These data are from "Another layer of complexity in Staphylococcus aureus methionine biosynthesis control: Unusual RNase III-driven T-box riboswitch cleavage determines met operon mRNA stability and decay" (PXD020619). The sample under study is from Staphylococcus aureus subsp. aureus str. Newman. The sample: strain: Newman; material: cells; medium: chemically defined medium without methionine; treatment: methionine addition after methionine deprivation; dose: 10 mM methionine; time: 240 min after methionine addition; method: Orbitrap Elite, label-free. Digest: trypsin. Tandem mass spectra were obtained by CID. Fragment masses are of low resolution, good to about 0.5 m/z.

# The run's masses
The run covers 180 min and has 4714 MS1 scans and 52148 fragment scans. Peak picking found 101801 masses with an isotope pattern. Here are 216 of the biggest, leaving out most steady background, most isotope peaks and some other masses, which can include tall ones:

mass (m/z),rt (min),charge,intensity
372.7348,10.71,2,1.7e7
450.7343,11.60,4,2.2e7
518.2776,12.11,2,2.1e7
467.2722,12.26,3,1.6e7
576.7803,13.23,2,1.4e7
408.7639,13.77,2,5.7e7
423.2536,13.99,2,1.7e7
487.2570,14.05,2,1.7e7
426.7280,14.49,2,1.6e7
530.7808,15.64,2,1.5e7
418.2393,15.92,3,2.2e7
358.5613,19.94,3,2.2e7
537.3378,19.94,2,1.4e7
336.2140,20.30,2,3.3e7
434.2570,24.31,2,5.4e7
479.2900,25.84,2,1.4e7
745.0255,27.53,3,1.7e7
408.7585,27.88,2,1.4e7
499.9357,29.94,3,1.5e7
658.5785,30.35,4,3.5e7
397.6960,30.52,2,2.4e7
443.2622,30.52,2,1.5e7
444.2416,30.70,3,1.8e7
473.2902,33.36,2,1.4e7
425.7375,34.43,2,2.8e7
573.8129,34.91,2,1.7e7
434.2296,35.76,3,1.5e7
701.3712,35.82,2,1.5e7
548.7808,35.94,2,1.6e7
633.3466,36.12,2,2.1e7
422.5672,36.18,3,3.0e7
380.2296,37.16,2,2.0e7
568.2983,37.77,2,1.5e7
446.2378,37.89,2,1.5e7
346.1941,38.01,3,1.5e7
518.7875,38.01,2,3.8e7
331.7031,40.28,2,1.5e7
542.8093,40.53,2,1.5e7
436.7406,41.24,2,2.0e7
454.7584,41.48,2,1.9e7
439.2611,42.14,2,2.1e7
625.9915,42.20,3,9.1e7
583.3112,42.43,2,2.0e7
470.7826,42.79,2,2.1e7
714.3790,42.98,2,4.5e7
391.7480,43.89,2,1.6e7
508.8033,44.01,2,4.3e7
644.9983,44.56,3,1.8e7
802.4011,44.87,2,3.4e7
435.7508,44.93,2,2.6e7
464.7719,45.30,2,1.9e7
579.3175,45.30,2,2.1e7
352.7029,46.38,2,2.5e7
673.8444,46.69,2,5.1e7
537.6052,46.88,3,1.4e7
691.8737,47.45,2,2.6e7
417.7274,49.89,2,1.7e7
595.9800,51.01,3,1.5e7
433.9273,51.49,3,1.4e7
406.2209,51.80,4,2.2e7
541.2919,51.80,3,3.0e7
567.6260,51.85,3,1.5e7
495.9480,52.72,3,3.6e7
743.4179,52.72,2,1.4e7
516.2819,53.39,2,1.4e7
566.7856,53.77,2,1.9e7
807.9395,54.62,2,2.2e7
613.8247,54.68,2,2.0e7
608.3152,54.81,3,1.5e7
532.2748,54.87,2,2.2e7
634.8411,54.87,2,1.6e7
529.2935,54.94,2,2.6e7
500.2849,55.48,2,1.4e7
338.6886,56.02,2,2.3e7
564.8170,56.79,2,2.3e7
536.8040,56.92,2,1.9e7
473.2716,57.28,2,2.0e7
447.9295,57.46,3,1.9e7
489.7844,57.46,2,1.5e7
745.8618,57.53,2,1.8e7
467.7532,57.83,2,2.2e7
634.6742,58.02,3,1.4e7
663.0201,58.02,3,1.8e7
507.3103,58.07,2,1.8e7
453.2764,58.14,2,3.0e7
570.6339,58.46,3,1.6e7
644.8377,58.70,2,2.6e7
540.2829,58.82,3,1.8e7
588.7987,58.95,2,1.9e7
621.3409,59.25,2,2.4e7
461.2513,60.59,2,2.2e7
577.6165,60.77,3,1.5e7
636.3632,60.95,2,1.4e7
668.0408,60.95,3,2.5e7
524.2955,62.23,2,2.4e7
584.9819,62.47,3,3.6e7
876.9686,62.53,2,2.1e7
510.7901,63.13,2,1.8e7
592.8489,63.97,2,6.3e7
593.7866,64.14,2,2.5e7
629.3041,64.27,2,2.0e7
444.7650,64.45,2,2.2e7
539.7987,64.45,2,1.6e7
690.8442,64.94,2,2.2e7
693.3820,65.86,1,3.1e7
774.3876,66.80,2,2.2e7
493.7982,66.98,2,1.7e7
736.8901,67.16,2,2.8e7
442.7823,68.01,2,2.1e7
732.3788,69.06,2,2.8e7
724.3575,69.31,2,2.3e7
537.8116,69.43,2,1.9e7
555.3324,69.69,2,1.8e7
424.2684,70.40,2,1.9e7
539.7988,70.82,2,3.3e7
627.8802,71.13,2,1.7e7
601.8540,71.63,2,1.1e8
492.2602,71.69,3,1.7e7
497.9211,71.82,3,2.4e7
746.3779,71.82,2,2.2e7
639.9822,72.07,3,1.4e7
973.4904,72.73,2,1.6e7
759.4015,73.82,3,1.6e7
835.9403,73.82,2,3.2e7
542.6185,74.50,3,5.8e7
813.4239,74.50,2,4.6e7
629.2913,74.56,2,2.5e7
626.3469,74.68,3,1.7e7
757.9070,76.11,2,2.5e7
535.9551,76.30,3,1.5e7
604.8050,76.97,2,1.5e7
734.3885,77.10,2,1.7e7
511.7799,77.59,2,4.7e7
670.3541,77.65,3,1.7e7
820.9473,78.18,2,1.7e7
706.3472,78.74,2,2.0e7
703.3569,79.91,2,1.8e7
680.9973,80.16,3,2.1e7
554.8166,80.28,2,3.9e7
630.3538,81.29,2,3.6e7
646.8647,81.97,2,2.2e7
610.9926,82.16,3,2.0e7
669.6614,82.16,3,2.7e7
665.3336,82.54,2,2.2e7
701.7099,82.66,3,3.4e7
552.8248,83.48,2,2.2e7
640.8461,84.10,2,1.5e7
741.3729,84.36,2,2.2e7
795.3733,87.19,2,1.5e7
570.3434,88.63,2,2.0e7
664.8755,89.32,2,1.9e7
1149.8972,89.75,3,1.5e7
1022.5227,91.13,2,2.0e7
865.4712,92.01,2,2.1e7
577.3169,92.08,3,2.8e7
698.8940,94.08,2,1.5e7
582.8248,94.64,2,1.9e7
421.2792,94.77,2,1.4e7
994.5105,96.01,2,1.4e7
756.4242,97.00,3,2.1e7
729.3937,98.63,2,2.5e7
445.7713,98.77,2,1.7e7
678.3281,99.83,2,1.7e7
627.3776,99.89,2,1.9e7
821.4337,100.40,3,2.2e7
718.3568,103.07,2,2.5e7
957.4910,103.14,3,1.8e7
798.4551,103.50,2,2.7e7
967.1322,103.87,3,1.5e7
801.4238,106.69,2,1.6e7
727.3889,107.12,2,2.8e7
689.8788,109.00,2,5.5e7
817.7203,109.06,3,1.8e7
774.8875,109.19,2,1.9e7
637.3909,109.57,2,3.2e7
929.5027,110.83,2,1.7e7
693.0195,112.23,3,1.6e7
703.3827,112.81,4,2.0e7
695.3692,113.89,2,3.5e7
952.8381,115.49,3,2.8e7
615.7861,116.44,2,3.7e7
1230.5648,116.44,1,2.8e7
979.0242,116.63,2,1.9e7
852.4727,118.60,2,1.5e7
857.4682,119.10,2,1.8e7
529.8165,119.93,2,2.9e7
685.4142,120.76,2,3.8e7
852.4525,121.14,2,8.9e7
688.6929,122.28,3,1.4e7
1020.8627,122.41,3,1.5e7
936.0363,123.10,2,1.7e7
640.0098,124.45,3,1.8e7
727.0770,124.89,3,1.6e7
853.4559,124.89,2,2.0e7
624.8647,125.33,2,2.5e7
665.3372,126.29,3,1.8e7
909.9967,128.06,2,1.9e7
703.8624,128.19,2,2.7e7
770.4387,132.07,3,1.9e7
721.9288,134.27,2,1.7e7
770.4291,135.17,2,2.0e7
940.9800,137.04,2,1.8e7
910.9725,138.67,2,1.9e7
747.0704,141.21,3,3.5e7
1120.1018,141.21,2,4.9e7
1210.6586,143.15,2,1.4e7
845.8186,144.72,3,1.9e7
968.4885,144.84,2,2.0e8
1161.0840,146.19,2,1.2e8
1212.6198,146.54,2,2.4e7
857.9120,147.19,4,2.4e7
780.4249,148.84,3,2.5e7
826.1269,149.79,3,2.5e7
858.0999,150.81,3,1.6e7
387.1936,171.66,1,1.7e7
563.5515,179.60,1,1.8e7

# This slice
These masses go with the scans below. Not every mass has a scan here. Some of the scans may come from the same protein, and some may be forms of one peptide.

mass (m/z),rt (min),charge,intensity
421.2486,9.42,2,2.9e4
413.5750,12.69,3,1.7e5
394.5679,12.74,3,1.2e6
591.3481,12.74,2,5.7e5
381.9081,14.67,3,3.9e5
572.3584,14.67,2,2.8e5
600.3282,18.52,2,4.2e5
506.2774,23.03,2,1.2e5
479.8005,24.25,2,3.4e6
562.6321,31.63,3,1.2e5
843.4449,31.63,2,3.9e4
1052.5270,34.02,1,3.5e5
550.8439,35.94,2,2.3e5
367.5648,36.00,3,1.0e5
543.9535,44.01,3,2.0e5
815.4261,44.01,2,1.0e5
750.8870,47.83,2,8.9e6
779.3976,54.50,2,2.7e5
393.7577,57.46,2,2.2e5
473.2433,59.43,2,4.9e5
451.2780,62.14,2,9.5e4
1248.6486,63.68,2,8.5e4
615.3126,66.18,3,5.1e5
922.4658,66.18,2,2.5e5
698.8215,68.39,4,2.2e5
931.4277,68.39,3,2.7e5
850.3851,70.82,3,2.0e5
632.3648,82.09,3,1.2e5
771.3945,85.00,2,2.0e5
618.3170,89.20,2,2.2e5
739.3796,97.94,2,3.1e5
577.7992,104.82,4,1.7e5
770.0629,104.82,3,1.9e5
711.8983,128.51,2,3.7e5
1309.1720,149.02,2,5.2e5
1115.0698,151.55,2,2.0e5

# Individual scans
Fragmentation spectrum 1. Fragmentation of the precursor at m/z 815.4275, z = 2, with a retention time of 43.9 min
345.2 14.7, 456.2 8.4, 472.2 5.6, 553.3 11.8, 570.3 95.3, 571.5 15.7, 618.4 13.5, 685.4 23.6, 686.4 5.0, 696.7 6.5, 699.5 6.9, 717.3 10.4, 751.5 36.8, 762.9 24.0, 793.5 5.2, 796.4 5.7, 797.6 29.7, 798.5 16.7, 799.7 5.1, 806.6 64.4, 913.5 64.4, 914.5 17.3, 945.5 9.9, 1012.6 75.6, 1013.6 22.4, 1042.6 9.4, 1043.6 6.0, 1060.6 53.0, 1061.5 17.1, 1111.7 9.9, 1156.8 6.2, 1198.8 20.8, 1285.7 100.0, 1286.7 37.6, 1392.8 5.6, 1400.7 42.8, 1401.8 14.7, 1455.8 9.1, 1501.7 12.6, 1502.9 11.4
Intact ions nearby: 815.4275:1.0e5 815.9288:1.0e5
Assignments: 1285.7 is y12, 570.3 is y5, 1012.6 is y9, 806.6 is prec-H2O^2+, 913.5 is y8, 1060.6 is b10, 1400.7 is y13, 1286.7 is y12 iso1, 751.5 is y14^2+, 685.4 is y6, 1013.6 is y9 iso1, 1198.8 is y11, 914.5 is y8 iso1, 1061.5 is b10 iso1, 571.5 is y5 iso1, 1401.8 is y13 iso1, 345.2 is b3, 618.4 is b6, 1501.7 is y14, 553.3 is y5-NH3, 1502.9 is y14 iso1, 717.3 is b7, 945.5 is b9, 1111.7 is y10, 1042.6 is b10-H2O, 1455.8 is b14, 456.2 is y4, 699.5 is b7-H2O, 796.4 is y7-H2O, 686.4 is y6 iso1
Suggested sequence: KTN(+0.98)SSVVVEDNPAIR, probability 98%
Source protein: Large ribosomal subunit protein uL30 (rpmD, A6QJ74)

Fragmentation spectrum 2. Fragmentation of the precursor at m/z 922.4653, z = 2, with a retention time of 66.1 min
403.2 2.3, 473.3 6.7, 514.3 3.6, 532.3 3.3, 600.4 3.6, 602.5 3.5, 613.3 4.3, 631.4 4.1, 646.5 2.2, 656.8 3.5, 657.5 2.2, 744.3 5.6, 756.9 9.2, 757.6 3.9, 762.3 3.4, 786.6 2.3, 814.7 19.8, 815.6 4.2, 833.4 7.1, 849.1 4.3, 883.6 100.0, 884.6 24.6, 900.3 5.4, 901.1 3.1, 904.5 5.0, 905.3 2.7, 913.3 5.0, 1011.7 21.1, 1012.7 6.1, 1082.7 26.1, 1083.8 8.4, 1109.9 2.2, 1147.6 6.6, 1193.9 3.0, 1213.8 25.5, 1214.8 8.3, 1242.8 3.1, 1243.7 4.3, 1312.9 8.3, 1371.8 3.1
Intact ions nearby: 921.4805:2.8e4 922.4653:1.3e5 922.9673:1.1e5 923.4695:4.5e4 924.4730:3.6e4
Assignments: 883.6 is y8, 1082.7 is y10, 1213.8 is y11, 884.6 is y8 iso1, 1011.7 is y9, 814.7 is y15^2+, 756.9 is y14^2+, 1083.8 is y10 iso1, 1312.9 is y12, 1214.8 is y11 iso1, 833.4 is b8, 473.3 is y4, 1012.7 is y9 iso1, 744.3 is b7-H2O, 613.3 is b6-H2O, 631.4 is b6, 514.3 is b5-H2O, 602.5 is y5, 762.3 is b7, 532.3 is b5, 1371.8 is b13, 1242.8 is b12, 403.2 is b4, 786.6 is y7
Suggested sequence: TDDAEVMAKPAIEGIQR, probability 99%
Source protein: Oxidoreductase family protein (NWMN_0321, A0A0H3K658)

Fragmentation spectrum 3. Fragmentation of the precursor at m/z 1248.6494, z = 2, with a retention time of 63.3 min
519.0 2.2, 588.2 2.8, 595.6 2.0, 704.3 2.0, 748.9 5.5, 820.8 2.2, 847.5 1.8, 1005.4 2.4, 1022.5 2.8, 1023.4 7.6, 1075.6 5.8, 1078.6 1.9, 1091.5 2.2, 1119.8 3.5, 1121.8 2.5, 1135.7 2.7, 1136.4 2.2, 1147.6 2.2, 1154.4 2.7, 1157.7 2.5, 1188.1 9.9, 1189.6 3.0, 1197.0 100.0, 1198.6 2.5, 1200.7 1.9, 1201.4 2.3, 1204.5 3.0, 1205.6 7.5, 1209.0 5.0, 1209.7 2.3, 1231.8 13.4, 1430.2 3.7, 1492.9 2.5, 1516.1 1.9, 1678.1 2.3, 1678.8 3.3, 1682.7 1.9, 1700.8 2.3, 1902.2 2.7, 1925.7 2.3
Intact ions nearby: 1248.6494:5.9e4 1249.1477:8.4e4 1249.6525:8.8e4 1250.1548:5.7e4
Assignments: no ion series assigned
Suggested sequence: no peptide assigned

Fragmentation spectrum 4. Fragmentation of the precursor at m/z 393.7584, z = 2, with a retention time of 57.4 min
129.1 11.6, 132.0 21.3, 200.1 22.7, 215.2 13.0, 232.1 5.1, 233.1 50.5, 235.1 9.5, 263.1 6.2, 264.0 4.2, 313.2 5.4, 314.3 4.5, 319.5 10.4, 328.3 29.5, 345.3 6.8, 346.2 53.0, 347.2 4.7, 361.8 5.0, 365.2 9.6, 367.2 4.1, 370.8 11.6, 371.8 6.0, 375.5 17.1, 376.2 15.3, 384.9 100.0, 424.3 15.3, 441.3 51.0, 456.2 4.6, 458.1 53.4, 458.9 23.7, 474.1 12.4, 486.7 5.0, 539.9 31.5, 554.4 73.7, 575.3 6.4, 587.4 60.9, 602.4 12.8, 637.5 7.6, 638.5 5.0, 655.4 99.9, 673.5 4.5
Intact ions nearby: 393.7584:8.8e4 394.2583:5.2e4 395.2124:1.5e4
Assignments: 384.9 is prec-H2O^2+, 655.4 is b6, 554.4 is b5, 587.4 is y5, 346.2 is y3, 441.3 is b4, 233.1 is y2, 328.3 is y3-H2O or b6^2+, 200.1 is b2, 132.0 is y1, 424.3 is b4-NH3, 215.2 is y2-H2O, 474.1 is y4, 637.5 is b6-H2O, 313.2 is b3, 456.2 is y4-H2O
Suggested sequence: AKLQITL, probability 98%
Source protein: Large ribosomal subunit protein uL30 (rpmD, A6QJ74)

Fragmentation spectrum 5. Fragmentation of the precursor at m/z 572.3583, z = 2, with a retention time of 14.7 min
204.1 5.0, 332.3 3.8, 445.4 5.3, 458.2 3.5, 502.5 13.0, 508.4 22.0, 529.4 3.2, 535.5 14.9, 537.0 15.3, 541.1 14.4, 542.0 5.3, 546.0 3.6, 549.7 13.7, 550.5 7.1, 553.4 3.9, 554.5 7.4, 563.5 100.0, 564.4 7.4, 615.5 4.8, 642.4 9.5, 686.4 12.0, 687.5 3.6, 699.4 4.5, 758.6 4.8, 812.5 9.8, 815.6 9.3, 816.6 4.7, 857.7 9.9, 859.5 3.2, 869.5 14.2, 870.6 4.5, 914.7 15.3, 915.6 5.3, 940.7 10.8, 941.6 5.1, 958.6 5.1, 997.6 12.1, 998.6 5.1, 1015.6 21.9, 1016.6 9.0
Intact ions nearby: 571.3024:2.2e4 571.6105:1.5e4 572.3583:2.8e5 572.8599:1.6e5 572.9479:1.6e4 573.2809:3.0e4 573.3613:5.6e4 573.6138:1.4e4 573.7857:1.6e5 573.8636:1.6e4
Assignments: no ion series assigned
Suggested sequence: unassigned

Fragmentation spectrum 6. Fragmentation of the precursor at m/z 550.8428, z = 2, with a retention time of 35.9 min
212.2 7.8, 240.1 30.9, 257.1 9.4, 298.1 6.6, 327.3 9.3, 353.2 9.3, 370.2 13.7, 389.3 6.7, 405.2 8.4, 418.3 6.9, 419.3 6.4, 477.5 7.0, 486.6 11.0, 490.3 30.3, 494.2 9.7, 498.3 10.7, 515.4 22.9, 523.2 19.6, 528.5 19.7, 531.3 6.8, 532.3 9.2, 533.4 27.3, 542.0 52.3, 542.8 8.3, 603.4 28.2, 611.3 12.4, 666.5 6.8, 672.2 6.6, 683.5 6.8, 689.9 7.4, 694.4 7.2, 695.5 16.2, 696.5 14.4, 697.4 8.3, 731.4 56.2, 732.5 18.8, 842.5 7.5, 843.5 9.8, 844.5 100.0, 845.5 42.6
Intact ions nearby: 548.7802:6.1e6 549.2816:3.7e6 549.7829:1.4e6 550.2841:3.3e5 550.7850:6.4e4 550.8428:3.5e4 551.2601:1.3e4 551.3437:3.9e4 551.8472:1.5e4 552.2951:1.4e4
Assignments: 844.5 is y7, 731.4 is y6, 542.0 is prec-H2O^2+, 845.5 is y7 iso1, 240.1 is b2-NH3, 490.3 is y4, 603.4 is y5, 732.5 is y6 iso1, 370.2 is b3, 611.3 is b5, 498.3 is b4, 257.1 is b2, 353.2 is b3-NH3, 694.4 is b6-H2O, 389.3 is y3
Suggested sequence: (+57.02)-AKLQITLTR, probability 40%; else AK(+57.02)LQITLTR, probability 35%
Source protein: Large ribosomal subunit protein uL30 (rpmD, A6QJ74), if the peptide is right

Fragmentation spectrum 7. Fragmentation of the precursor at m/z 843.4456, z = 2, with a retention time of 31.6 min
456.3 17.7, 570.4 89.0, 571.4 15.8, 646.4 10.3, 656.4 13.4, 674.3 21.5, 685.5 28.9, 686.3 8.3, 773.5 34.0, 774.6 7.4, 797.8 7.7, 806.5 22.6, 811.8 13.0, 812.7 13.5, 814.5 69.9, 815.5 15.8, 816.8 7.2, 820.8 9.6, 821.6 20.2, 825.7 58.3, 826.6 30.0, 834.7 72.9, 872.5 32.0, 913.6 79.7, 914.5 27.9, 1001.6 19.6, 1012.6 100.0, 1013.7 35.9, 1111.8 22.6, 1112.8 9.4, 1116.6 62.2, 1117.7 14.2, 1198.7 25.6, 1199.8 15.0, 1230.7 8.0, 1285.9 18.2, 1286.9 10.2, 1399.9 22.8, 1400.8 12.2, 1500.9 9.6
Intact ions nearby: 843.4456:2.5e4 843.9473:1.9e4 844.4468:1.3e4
Against scan 1, the neutral mass is about 56.04 Da heavier. Recurring here: scan 1's y4, y5, y6, y8, y9, y10, y11 and y12. Moved by the same mass: scan 1's b6 to 674.3, b7 to 773.5, b9 to 1001.6, b10 to 1116.6.
Assignments: 1012.6 is y9, 570.4 is y5, 913.6 is y8, 834.7 is prec-H2O^2+, 814.5 is y7, 1116.6 is b10, 1013.7 is y9 iso1, 773.5 is b7, 872.5 is b8, 685.5 is y6, 914.5 is y8 iso1, 1198.7 is y11, 1399.9 is y13, 1111.8 is y10, 674.3 is b6, 1001.6 is b9, 1285.9 is y12, 456.3 is y4, 815.5 is y7 iso1, 571.4 is y5 iso1, 1199.8 is y11 iso1, 1117.7 is b10 iso1, 656.4 is b6-H2O, 1400.8 is y13 iso1, 646.4 is a6, 1286.9 is y12 iso1, 1500.9 is y14, 1112.8 is y10 iso1, 686.3 is y6 iso1, 1230.7 is b11, 774.6 is b7 iso1
Suggested sequence: (+57.02)-KTNSSVVVEDNPAIR, probability 55%; else K(+57.02)TNSSVVVEDNPAIR, probability 30%
Source protein: Large ribosomal subunit protein uL30 (rpmD, A6QJ74)

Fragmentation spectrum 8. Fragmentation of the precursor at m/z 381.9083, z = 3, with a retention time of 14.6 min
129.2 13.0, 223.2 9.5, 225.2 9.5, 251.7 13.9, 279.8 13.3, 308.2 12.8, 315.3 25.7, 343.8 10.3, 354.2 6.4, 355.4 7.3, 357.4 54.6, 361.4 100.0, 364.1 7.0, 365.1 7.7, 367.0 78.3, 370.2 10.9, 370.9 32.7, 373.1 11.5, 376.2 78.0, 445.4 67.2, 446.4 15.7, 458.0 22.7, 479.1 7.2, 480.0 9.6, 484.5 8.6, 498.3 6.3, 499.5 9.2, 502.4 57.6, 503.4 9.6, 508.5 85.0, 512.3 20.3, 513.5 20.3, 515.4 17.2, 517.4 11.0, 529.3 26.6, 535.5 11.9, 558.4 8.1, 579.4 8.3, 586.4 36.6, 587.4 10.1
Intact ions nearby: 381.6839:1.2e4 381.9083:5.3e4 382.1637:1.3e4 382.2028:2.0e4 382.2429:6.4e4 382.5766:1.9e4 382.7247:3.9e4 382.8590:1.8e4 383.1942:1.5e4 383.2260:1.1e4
Assignments: 508.5 is y9^2+, 376.2 is prec-H2O^3+, 445.4 is y3, 502.4 is y4, 529.3 is b5, 315.3 is y2-NH3, 458.0 is y8^2+, 446.4 is y3 iso1, 251.7 is y4^2+, 129.2 is y1-H2O, 308.2 is y5^2+, 343.8 is y6^2+, 503.4 is y4 iso1, 223.2 is y3^2+, 499.5 is b9^2+ or y9-H2O^2+
Suggested sequence: KTVEALGLK(+57.02)K, probability 35%; else KTVE(+57.02)ALGLKK, probability 30%
Source protein: Large ribosomal subunit protein uL30 (rpmD, A6QJ74), if the peptide is right

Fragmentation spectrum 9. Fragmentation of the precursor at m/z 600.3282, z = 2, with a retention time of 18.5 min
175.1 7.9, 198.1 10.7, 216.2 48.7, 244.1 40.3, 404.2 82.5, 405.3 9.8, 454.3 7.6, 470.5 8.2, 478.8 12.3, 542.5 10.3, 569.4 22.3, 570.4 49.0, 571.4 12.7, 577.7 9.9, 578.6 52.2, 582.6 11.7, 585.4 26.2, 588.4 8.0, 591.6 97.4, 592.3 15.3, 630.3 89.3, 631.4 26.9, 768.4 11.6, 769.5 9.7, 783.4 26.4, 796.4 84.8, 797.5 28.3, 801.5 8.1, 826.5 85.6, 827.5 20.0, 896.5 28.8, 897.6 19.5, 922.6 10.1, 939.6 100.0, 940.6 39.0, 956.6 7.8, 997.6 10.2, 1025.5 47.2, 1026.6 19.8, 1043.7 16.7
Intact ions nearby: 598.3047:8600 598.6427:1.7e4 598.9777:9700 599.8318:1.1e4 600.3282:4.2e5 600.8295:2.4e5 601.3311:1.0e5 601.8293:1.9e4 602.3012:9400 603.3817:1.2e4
Assignments: 939.6 is y8-NH3, 591.6 is prec-H2O^2+, 630.3 is y5, 826.5 is y7-NH3, 796.4 is b7, 404.2 is y3, 570.4 is b5, 216.2 is a2, 1025.5 is b9, 244.1 is b2, 940.6 is y8-NH3 iso1, 797.5 is b7 iso1, 631.4 is y5 iso1, 827.5 is y7-NH3 iso1, 1026.6 is b9 iso1, 592.3 is prec-NH3^2+, 571.4 is b5 iso1, 478.8 is y8^2+, 768.4 is y6-H2O or a7, 997.6 is a9, 405.3 is y3 iso1, 175.1 is y1, 956.6 is y8
Suggested sequence: (+57.02)-SVIGRPETQR, probability 65%
Source protein: Large ribosomal subunit protein uL30 (rpmD, A6QJ74), if the peptide is right

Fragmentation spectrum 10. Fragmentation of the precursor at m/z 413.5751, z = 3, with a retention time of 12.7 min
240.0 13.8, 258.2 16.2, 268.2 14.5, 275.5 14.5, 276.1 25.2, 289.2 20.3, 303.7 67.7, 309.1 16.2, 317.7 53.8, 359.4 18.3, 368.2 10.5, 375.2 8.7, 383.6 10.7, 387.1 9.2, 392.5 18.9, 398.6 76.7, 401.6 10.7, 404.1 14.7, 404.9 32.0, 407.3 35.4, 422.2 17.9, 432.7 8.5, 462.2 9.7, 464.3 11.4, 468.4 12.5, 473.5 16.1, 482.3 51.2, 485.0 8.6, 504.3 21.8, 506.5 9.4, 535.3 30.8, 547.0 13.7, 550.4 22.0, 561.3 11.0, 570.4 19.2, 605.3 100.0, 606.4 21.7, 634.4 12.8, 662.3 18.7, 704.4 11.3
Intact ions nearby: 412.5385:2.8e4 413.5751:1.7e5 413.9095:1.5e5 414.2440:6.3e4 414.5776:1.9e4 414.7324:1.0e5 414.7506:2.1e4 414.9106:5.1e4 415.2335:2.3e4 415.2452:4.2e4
Assignments: 605.3 is y5, 317.7 is b5^2+, 482.3 is b8^2+, 535.3 is b4, 276.1 is y2, 504.3 is y4, 606.4 is y5 iso1, 570.4 is y9^2+, 422.2 is b3, 268.2 is b4^2+, 547.0 is b9^2+, 634.4 is b5, 704.4 is y6, 368.2 is b6^2+, 506.5 is y8^2+
Suggested sequence: VKH(+57.02)LVTVEEK, probability 50%; else (+57.02)-VKHLVTVEEK, probability 10%; else VK(+57.02)HLVTVEEK, probability 10%
Source protein: Large ribosomal subunit protein uL30 (rpmD, A6QJ74), if the peptide is right

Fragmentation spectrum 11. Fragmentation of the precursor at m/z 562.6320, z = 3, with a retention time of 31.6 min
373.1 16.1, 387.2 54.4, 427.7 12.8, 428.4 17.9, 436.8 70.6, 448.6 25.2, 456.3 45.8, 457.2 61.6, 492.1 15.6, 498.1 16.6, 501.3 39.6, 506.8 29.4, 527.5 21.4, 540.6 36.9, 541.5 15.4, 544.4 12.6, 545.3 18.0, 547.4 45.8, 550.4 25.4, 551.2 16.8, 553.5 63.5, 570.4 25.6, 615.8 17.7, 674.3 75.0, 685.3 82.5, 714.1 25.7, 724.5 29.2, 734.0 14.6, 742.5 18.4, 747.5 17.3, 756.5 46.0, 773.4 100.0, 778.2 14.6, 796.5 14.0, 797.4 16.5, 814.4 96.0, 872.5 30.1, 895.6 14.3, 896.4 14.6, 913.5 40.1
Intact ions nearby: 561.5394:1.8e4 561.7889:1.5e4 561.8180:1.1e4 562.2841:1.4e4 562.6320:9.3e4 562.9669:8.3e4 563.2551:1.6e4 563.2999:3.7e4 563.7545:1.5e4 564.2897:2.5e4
Assignments: 773.4 is b7, 814.4 is y7, 685.3 is y6, 674.3 is b6, 436.8 is b8^2+, 457.2 is y8^2+, 387.2 is b7^2+, 756.5 is b14^2+, 456.3 is y4, 913.5 is y8, 501.3 is b9^2+, 872.5 is b8, 506.8 is y9^2+, 570.4 is y5, 615.8 is b11^2+, 747.5 is b14-H2O^2+, 373.1 is a3, 896.4 is y8-NH3
Suggested sequence: K(+57.02)TNSSVVVEDNPAIR, probability 35%; else (+57.02)-KTNSSVVVEDNPAIR, probability 20%
Source protein: Large ribosomal subunit protein uL30 (rpmD, A6QJ74), if the peptide is right

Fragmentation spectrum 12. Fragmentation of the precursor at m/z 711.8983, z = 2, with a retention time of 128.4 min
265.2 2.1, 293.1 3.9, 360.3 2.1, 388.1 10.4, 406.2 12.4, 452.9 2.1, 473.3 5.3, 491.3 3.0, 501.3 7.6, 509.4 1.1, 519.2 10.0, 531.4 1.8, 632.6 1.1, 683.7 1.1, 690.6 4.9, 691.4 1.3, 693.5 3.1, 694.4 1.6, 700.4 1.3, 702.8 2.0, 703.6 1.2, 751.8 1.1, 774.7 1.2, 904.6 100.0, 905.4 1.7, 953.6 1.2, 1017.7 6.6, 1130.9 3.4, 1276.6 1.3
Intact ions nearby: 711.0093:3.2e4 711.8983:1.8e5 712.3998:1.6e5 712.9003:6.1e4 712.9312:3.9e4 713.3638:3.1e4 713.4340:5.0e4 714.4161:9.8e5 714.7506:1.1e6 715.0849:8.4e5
Assignments: 904.6 is y8, 406.2 is b3, 388.1 is b3-H2O, 519.2 is b4, 501.3 is b4-H2O, 1017.7 is y9, 293.1 is b2, 1130.9 is y10, 491.3 is a4, 452.9 is y8^2+, 265.2 is a2, 531.4 is y5, 905.4 is y8 iso1
Suggested sequence: EYLIPYIADVVK, probability 90%
Source protein: Ribosome maturation factor RimM (rimM, A6QGD9)

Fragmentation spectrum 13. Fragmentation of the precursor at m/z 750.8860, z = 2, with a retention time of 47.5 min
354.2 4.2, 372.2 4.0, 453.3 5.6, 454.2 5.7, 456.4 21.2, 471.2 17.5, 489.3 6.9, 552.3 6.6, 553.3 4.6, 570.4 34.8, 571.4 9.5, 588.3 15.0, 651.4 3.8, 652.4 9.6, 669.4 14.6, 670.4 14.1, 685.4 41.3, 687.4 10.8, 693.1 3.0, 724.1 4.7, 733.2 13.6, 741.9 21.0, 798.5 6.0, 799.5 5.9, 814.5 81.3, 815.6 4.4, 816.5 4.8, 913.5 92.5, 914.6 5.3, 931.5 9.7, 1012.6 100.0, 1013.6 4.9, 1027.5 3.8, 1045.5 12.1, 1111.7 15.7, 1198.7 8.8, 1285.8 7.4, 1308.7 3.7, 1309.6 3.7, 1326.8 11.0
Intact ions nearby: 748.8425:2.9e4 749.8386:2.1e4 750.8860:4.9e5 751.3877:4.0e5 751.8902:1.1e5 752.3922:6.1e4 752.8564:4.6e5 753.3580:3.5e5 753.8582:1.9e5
Against scan 1, the neutral mass is about 129.08 Da lighter. Shared peaks include that scan's y4, y5, y6, y8, y9, y10, y11 and y12. Moved by the same mass: scan 1's b6 to 489.3 (b5 here), b7 to 588.3 (b6 here), b9 to 816.5 (b8 here), b10 to 931.5 (b9 here), b14 to 1326.8 (b13 here).
Assignments: 1012.6 is y9, 913.5 is y8, 814.5 is y7, 685.4 is y6, 570.4 is y5, 456.4 is y4, 741.9 is prec-H2O^2+, 471.2 is b5-H2O, 1111.7 is y10, 588.3 is b6, 669.4 is b7-H2O, 1045.5 is b10, 1326.8 is b13, 687.4 is b7, 931.5 is b9, 1198.7 is y11, 1285.8 is y12, 489.3 is b5, 798.5 is b8-H2O, 1013.6 is y9 iso1, 816.5 is b8, 815.6 is y7 iso1, 372.2 is b4-H2O, 1027.5 is b10-H2O, 1308.7 is b13-H2O
Suggested sequence: TNSSVVVEDNPAIR, probability 99%
Source protein: Large ribosomal subunit protein uL30 (rpmD, A6QJ74)

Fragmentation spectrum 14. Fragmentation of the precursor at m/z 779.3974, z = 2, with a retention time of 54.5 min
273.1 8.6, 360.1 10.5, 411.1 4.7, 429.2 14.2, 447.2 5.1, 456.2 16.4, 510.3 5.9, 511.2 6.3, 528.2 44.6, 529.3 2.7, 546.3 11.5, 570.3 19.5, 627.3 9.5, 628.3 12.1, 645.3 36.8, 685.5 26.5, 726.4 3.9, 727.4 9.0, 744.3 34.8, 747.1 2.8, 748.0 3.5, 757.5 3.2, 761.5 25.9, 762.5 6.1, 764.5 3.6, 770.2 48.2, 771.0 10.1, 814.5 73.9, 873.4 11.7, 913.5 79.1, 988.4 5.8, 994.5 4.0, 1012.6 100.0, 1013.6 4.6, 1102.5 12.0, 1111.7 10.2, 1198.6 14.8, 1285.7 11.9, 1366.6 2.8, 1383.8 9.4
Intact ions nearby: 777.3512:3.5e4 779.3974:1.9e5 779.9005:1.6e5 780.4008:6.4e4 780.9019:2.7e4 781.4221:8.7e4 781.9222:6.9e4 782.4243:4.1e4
Relative to scan 13, the neutral mass is about 57.02 Da heavier. Shared peaks include scan 13's y5, y6, y7, y8, y9, y10, y11 and y12. Moved by the same mass: scan 13's b5 to 546.3, b6 to 645.3, b7 to 744.3, b8 to 873.4, b9 to 988.4.
Assignments: 1012.6 is y9, 913.5 is y8, 814.5 is y7, 770.2 is prec-H2O^2+, 528.2 is b5-H2O, 645.3 is b6, 744.3 is b7, 685.5 is y6, 570.3 is y5, 456.2 is y4, 1198.6 is y11, 429.2 is b4-H2O, 628.3 is b6-NH3, 1102.5 is b10, 1285.7 is y12, 873.4 is b8, 546.3 is b5, 360.1 is b3, 1111.7 is y10, 627.3 is b6-H2O, 1383.8 is b13, 727.4 is b7-NH3, 273.1 is b2, 988.4 is b9, 447.2 is b4, 1013.6 is y9 iso1, 994.5 is y9-H2O, 726.4 is b7-H2O, 1366.6 is b13-NH3
Suggested sequence: (+57.02)-TNSSVVVEDNPAIR, probability 65%
Source protein: Large ribosomal subunit protein uL30 (rpmD, A6QJ74), if the peptide is right

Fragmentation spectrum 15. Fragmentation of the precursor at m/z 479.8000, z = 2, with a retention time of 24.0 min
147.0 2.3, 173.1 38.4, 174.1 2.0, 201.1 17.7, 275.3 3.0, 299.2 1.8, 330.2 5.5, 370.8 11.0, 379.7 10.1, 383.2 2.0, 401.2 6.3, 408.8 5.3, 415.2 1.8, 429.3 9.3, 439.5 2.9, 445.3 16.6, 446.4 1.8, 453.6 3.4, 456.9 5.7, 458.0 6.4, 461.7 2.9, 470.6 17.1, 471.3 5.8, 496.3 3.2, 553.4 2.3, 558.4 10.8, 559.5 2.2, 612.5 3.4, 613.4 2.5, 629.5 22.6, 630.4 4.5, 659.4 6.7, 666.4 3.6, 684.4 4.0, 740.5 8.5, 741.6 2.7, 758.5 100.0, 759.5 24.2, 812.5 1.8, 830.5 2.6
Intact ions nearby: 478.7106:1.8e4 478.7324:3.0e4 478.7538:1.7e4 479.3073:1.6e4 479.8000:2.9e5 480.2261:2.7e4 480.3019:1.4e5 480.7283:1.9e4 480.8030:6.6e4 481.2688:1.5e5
Assignments: 758.5 is y7, 173.1 is a2, 759.5 is y7 iso1, 629.5 is y6, 201.1 is b2, 470.6 is prec-H2O^2+, 445.3 is y4, 370.8 is y7-H2O^2+, 558.4 is y5, 379.7 is y7^2+, 429.3 is y8^2+, 740.5 is y7-H2O, 401.2 is b4, 330.2 is b3, 630.4 is y6 iso1, 684.4 is b7, 666.4 is b7-H2O, 612.5 is y6-NH3, 496.3 is b5-H2O, 275.3 is y2, 147.0 is y1, 553.4 is b6-H2O, 559.5 is y5 iso1, 383.2 is b4-H2O, 812.5 is b8, 446.4 is y4 iso1
Suggested sequence: TVEALGLKK, probability 99%
Source protein: Large ribosomal subunit protein uL30 (rpmD, A6QJ74)

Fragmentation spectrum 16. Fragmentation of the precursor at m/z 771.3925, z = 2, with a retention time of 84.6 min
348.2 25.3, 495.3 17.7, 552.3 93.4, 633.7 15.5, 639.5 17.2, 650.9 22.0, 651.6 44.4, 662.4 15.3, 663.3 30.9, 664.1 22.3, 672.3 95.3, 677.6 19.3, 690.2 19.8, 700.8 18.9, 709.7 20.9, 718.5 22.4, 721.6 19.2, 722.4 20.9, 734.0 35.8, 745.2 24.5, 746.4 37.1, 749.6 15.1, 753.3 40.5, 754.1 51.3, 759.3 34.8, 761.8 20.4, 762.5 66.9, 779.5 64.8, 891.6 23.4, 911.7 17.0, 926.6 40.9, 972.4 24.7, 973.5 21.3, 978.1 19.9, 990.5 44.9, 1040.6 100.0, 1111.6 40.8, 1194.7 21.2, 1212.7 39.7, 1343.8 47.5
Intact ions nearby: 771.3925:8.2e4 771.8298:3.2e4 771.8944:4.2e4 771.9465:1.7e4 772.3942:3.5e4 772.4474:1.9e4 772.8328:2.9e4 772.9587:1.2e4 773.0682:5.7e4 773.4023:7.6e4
Assignments: 1040.6 is y10, 672.3 is y13^2+, 552.3 is y5, 762.5 is prec-H2O^2+, 779.5 is y8, 1343.8 is y13, 990.5 is b10, 651.6 is y6, 926.6 is y9, 1111.6 is y11, 1212.7 is y12, 348.2 is y3, 972.4 is b10-H2O, 891.6 is b9, 1194.7 is b12, 722.4 is y7, 495.3 is y4
Suggested sequence: VVMTANFGAVGFSNK, probability 99%
Source protein: Oxidoreductase family protein (NWMN_0321, A0A0H3K658)

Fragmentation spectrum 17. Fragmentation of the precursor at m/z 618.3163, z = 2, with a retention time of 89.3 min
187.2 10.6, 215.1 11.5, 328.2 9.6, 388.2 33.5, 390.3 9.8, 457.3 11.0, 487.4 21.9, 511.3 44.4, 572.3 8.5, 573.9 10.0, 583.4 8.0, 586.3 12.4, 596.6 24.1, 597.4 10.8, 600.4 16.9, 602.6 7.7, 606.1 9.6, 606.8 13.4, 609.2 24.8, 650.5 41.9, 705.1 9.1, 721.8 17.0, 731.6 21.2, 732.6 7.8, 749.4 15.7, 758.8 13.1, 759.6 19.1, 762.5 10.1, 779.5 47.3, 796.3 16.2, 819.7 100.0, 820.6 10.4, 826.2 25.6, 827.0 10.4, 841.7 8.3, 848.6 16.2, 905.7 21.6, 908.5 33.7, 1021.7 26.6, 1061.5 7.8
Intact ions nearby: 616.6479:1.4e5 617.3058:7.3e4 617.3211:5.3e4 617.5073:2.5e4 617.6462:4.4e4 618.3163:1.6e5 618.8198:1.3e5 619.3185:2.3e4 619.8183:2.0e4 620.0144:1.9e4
Assignments: 779.5 is y6, 511.3 is y8^2+, 650.5 is y5, 908.5 is y7, 388.2 is y3, 1021.7 is y8, 487.4 is y4, 848.6 is b7, 749.4 is b6, 586.3 is b5, 215.1 is b2, 457.3 is b4, 187.2 is a2, 390.3 is y6^2+, 328.2 is b3, 1061.5 is b9
Suggested sequence: DVLEEYVNVR, probability 99%
Source protein: tRNA modification GTPase MnmE (mnmE, A6QKK2)

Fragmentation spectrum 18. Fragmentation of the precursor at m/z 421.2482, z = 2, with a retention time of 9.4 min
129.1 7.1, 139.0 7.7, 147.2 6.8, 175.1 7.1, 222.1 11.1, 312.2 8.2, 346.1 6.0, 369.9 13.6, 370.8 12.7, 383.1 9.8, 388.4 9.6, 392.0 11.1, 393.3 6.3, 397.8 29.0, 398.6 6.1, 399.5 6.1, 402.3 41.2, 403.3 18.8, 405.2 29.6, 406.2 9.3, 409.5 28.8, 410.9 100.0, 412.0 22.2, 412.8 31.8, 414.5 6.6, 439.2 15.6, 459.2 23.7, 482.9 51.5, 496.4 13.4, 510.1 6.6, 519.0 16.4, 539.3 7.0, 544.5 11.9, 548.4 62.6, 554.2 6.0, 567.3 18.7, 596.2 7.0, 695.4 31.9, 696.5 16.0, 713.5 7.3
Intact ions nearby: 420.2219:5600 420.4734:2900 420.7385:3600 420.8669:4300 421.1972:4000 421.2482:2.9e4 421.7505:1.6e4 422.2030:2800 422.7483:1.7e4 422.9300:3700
Assignments: 695.4 is b6, 459.2 is y4, 567.3 is b5, 696.5 is b6 iso1, 496.4 is b4, 383.1 is b3, 539.3 is a5, 147.2 is y1, 346.1 is y3
Suggested sequence: RPEIAQK, probability 45%
Source protein: Oxidoreductase family protein (NWMN_0321, A0A0H3K658), if the peptide is right

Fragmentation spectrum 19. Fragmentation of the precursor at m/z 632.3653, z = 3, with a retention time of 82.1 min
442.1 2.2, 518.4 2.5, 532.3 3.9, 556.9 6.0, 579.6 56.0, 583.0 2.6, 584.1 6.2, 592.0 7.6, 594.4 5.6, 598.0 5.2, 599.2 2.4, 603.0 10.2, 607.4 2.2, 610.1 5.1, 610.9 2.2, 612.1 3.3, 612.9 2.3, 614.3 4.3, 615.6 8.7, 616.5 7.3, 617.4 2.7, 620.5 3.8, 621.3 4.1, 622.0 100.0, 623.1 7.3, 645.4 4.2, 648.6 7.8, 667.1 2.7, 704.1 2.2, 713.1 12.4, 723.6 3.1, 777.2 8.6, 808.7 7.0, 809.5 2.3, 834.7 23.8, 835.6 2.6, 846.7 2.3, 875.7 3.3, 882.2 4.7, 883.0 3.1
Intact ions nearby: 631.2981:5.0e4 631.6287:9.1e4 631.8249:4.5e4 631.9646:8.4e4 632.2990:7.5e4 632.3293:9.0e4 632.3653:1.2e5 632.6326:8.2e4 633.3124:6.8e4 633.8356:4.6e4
Assignments: 834.7 is y14^2+, 713.1 is y12^2+, 777.2 is y13^2+
Suggested sequence: LIDKEIGIENLPDRLR picked at isotope +1, probability 85%
Source protein: Probable cell division protein WhiA (whiA, A6QF75)

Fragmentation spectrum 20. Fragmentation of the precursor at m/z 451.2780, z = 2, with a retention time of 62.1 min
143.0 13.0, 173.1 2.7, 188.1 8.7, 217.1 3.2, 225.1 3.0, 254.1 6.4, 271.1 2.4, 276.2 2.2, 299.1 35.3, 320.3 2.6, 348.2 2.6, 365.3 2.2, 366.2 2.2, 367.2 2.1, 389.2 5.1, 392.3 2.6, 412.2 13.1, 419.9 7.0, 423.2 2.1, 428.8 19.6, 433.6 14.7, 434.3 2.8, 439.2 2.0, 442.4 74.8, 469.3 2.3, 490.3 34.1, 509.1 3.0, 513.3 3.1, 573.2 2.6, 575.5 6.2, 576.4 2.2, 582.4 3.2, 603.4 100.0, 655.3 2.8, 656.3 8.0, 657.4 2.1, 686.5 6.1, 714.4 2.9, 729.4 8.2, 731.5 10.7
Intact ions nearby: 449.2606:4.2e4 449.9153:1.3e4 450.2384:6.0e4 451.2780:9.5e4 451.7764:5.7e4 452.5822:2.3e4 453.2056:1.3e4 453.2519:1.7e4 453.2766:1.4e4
Assignments: 603.4 is y5, 442.4 is prec-H2O^2+, 299.1 is b2, 490.3 is y4, 412.2 is b3, 143.0 is a1, 731.5 is y6, 389.2 is y3, 513.3 is b4, 714.4 is y6-NH3, 271.1 is a2, 276.2 is y2
Suggested sequence: (+57.02)-LQITLTR, probability 90%
Source protein: Large ribosomal subunit protein uL30 (rpmD, A6QJ74)

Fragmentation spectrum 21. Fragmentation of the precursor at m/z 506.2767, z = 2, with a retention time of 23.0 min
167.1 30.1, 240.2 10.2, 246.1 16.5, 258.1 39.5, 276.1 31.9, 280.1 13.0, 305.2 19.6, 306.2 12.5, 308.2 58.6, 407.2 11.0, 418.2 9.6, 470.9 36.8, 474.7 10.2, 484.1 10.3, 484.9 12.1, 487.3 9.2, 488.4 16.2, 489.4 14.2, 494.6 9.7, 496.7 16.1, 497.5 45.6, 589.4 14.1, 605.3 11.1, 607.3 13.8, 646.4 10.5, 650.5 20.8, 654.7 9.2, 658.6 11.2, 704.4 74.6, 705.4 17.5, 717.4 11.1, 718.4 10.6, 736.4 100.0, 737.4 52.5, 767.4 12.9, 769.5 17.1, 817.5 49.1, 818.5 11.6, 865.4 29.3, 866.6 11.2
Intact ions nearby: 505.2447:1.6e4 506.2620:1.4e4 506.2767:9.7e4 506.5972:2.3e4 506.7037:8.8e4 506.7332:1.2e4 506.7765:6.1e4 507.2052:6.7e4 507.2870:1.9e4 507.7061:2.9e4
Assignments: 736.4 is b6, 704.4 is y6, 308.2 is b2, 737.4 is b6 iso1, 817.5 is y7, 497.5 is prec-H2O^2+, 258.1 is y2-H2O, 276.1 is y2, 167.1 is a1, 865.4 is b7, 705.4 is y6 iso1, 589.4 is b5-H2O, 607.3 is b5, 280.1 is a2, 818.5 is y7 iso1, 866.6 is b7 iso1, 605.3 is y5, 407.2 is b3, 487.3 is y4-NH3
Suggested sequence: (+57.02)-HLVTVEEK, probability 50%; else H(+57.02)LVTVEEK, probability 40%
Source protein: Large ribosomal subunit protein uL30 (rpmD, A6QJ74)

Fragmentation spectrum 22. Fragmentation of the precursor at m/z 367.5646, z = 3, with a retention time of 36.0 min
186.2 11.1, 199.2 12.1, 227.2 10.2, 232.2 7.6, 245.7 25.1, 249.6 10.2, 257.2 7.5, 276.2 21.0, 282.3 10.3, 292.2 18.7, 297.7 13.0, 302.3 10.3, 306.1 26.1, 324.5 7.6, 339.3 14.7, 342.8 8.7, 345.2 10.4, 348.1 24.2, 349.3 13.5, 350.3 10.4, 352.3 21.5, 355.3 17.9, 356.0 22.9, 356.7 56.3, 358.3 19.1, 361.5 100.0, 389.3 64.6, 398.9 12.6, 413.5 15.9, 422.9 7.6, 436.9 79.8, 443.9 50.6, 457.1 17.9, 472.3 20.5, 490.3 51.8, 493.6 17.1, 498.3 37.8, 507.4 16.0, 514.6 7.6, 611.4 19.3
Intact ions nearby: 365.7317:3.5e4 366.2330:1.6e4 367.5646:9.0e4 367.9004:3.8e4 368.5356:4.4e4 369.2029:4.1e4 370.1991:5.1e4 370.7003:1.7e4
Assignments: 389.3 is y3, 356.7 is b6^2+, 490.3 is y4, 498.3 is b4, 306.1 is b5^2+, 245.7 is y4^2+, 352.3 is b3-H2O, 276.2 is y2, 611.4 is b5, 413.5 is b7^2+, 302.3 is y5^2+, 249.6 is b4^2+, 422.9 is y7^2+, 257.2 is b2
Suggested sequence: AK(+57.02)LQITLTR, probability 45%; else (+57.02)-AKLQITLTR, probability 25%
Source protein: Large ribosomal subunit protein uL30 (rpmD, A6QJ74), if the peptide is right

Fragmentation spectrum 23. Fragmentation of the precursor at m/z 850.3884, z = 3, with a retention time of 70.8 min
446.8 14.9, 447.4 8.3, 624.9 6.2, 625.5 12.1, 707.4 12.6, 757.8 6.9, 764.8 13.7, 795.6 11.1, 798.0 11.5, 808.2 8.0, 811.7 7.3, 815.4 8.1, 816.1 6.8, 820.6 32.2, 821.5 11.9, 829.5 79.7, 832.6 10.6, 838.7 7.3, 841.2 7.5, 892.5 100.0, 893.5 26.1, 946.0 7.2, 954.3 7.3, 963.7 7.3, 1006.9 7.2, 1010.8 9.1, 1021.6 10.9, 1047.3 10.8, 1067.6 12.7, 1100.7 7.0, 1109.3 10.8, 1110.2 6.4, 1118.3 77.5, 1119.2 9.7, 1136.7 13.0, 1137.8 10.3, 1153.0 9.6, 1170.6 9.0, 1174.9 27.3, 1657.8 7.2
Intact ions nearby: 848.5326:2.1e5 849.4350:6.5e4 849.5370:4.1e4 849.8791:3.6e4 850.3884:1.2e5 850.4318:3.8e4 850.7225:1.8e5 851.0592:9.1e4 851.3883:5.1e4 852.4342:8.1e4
Assignments: 892.5 is y8, 829.5 is b14^2+, 1118.3 is y19^2+, 820.6 is b14-H2O^2+, 1174.9 is y20^2+, 893.5 is y8 iso1, 446.8 is y8^2+, 764.8 is b13^2+, 1136.7 is y10, 1067.6 is y18^2+, 707.4 is b12^2+, 625.5 is y5, 795.6 is y7, 1021.6 is y9, 1047.3 is b19-H2O^2+, 1109.3 is y19-H2O^2+, 1010.8 is y17^2+, 1170.6 is b10, 954.3 is b17-H2O^2+, 1006.9 is b18^2+, 1657.8 is b14, 946.0 is y16^2+
Suggested sequence: NSITNESHWTNEDEPGLSVYEK, probability 99%
Source protein: Oxidoreductase family protein (NWMN_0321, A0A0H3K658)

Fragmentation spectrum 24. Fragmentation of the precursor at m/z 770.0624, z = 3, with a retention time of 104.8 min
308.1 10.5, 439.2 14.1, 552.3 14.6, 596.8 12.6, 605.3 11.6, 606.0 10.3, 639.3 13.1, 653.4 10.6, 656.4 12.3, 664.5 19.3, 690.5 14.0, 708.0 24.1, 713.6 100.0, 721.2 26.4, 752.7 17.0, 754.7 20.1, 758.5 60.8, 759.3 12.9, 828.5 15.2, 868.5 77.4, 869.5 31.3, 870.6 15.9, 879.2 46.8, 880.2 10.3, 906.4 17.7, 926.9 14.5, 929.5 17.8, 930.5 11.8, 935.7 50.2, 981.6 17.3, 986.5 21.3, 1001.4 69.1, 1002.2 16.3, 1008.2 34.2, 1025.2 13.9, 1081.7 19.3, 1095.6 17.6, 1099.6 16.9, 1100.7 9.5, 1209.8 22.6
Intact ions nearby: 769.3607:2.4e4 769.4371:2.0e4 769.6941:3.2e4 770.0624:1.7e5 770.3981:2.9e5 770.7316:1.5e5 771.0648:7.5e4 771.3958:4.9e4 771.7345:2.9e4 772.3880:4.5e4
Assignments: 713.6 is y18^3+, 868.5 is y7, 1001.4 is y17^2+, 935.7 is y16^2+, 879.2 is y15^2+, 869.5 is y7 iso1, 721.2 is b13^2+, 1209.8 is y10, 986.5 is b9, 1081.7 is b19^2+, 664.5 is b12^2+, 929.5 is b8, 1095.6 is y9, 981.6 is y8, 1099.6 is b10, 828.5 is y14^2+, 552.3 is b5, 439.2 is b4, 690.5 is y12^2+, 1025.2 is b18^2+, 639.3 is y5, 930.5 is b8 iso1, 605.3 is y10^2+, 653.4 is b6, 308.1 is b3, 1100.7 is b10 iso1
Suggested sequence: GLHMLTFEGINNINDIEHLK, probability 99%
Source protein: Ribosome maturation factor RimM (rimM, A6QGD9)

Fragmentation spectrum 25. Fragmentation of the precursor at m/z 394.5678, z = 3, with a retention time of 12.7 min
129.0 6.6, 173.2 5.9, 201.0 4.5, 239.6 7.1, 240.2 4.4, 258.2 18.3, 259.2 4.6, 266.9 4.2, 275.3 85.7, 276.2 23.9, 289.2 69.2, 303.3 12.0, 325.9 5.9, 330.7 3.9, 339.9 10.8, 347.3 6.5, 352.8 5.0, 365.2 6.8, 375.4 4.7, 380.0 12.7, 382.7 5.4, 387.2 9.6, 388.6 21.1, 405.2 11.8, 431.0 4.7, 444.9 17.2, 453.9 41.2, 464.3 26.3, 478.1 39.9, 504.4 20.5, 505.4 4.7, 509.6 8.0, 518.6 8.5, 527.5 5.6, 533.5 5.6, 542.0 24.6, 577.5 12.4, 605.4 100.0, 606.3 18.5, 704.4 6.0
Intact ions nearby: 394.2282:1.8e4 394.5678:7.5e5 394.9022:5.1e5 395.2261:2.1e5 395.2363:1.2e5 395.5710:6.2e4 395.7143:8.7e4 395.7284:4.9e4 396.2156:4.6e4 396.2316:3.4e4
Assignments: 605.4 is y5, 289.2 is b5^2+, 453.9 is b8^2+, 478.1 is y8^2+, 542.0 is y9^2+, 276.2 is y2, 388.6 is prec-H2O^3+, 504.4 is y4, 606.3 is y5 iso1, 258.2 is y2-H2O, 444.9 is b8-H2O^2+, 577.5 is b5, 303.3 is y5^2+, 405.2 is y3, 339.9 is b6^2+, 387.2 is y3-H2O, 518.6 is b9^2+, 365.2 is b3, 347.3 is b3-H2O, 704.4 is y6, 352.8 is y6^2+, 505.4 is y4 iso1, 330.7 is b6-H2O^2+
Suggested sequence: VKHLVTVEEK, probability 99%
Source protein: Large ribosomal subunit protein uL30 (rpmD, A6QJ74)

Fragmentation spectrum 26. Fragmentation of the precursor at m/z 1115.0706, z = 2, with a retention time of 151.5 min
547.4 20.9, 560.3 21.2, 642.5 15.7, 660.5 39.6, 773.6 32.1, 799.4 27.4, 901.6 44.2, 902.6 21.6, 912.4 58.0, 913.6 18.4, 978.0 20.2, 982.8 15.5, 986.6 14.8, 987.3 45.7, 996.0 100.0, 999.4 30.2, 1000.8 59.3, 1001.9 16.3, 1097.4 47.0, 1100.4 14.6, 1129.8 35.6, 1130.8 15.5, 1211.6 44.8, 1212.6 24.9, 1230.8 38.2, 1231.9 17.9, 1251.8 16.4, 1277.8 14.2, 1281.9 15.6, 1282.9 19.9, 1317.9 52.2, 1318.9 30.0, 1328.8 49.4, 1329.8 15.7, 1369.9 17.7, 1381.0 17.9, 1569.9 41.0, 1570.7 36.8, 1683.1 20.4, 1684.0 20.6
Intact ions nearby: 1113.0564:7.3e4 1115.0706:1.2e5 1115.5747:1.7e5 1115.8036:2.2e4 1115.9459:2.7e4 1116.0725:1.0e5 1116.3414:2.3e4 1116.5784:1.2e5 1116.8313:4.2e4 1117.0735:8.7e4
Assignments: 1230.8 is b10, 999.4 is y8, 560.3 is b4, 1231.9 is b10 iso1
Suggested sequence: (+42.01)-MKEELLMAELPQSRINER, probability 60%
Source protein: DNA gyrase subunit A (gyrA, A0A0H3K5G6), if the peptide is right

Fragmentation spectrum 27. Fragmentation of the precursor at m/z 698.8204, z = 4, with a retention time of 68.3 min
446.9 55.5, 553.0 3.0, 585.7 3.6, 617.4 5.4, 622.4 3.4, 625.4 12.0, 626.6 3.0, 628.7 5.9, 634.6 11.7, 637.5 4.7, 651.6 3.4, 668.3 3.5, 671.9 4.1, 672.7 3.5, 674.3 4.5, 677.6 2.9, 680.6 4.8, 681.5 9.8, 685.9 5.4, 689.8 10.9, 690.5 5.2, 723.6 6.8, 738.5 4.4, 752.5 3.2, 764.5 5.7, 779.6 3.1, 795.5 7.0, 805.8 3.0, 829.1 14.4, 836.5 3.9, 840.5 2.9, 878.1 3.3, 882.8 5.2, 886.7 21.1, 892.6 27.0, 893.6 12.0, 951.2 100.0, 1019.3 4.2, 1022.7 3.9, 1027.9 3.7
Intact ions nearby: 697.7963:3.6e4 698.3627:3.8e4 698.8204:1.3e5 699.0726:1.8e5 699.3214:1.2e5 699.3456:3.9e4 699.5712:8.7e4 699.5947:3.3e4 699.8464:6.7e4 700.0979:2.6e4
Compared with scan 23, the neutral mass is about 243.11 Da heavier. The peaks in common include that scan's y5, y7, y8 and y8^2+. Moved by the same mass, divided by the ion's charge: that scan's b12^2+ to 829.1 (b14^2+ here), b13^2+ to 886.7 (b15^2+ here), b14^2+ to 951.2 (b16^2+ here).
Assignments: 951.2 is b16^2+, 446.9 is y8^2+, 892.6 is y8, 886.7 is b15^2+, 829.1 is b14^2+, 893.6 is y8 iso1, 625.4 is y5, 634.6 is b16^3+, 681.5 is y12-H2O^2+, 795.5 is y7, 764.5 is b13^2+, 690.5 is y12^2+, 738.5 is y6, 626.6 is y5 iso1
Suggested sequence: DKNSITNESHWTNEDEPGLSVYEK, probability 99%
Source protein: Oxidoreductase family protein (NWMN_0321, A0A0H3K658)

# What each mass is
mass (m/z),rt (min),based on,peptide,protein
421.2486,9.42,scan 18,RPEIAQK (only a guess),"Oxidoreductase family protein (A0A0H3K658), if the peptide is right"
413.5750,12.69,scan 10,VKH(+57.02)LVTVEEK (uncertain),"rpmD, if the peptide is right"
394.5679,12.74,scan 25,VKHLVTVEEK,rpmD
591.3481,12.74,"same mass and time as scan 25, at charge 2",VKHLVTVEEK,rpmD
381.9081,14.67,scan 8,KTVEALGLK(+57.02)K (only a guess),"rpmD, if the peptide is right"
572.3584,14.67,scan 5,not assigned,-
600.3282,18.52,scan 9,(+57.02)-SVIGRPETQR (uncertain),"rpmD, if the peptide is right"
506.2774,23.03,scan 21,(+57.02)-HLVTVEEK (site uncertain),rpmD
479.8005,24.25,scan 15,TVEALGLKK,rpmD
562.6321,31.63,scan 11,K(+57.02)TNSSVVVEDNPAIR (only a guess),"rpmD, if the peptide is right"
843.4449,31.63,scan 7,(+57.02)-KTNSSVVVEDNPAIR (site uncertain),rpmD
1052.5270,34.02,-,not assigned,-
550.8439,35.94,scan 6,(+57.02)-AKLQITLTR (only a guess),"rpmD, if the peptide is right"
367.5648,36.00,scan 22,AK(+57.02)LQITLTR (only a guess),"rpmD, if the peptide is right"
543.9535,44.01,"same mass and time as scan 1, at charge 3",KTN(+0.98)SSVVVEDNPAIR,rpmD
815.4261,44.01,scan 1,KTN(+0.98)SSVVVEDNPAIR,rpmD
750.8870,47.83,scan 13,TNSSVVVEDNPAIR,rpmD
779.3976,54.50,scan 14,(+57.02)-TNSSVVVEDNPAIR (uncertain),"rpmD, if the peptide is right"
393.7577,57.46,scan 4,AKLQITL,rpmD
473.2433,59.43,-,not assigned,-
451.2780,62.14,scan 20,(+57.02)-LQITLTR,rpmD
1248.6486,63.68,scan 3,not assigned,-
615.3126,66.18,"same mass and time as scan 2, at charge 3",TDDAEVMAKPAIEGIQR,Oxidoreductase family protein (A0A0H3K658)
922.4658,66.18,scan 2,TDDAEVMAKPAIEGIQR,Oxidoreductase family protein (A0A0H3K658)
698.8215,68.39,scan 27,DKNSITNESHWTNEDEPGLSVYEK,Oxidoreductase family protein (A0A0H3K658)
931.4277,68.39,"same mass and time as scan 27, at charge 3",DKNSITNESHWTNEDEPGLSVYEK,Oxidoreductase family protein (A0A0H3K658)
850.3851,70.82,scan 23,NSITNESHWTNEDEPGLSVYEK,Oxidoreductase family protein (A0A0H3K658)
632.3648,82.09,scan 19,LIDKEIGIENLPDRLR picked at isotope +1,whiA
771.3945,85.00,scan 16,VVMTANFGAVGFSNK,Oxidoreductase family protein (A0A0H3K658)
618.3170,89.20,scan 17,DVLEEYVNVR,mnmE
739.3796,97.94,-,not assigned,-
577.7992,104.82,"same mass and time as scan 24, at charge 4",GLHMLTFEGINNINDIEHLK,rimM
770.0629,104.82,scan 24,GLHMLTFEGINNINDIEHLK,rimM
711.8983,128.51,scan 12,EYLIPYIADVVK,rimM
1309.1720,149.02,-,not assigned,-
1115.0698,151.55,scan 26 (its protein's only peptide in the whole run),(+42.01)-MKEELLMAELPQSRINER (uncertain),"gyrA, if the peptide is right (rests on one peptide)"

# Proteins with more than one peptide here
- Scans 1, 4, 7, 13, 15, 20, 21 and 25: 7 peptides of Large ribosomal subunit protein uL30 (rpmD, A6QJ74). These scans cover residues 2-10, 22-44 and 50-59 of its 59 residues. Scans 6, 8, 9, 10, 11, 14 and 22 may belong here too.
- Scans 2, 16, 23 and 27: 4 peptides of Oxidoreductase family protein (NWMN_0321, A0A0H3K658). These scans cover residues 91-107 and 120-158 of its 341 residues. Scan 18 may belong here too.
- Scans 12 and 24: 2 peptides of Ribosome maturation factor RimM (rimM, A6QGD9). These scans cover residues 58-77 and 137-148 of its 167 residues.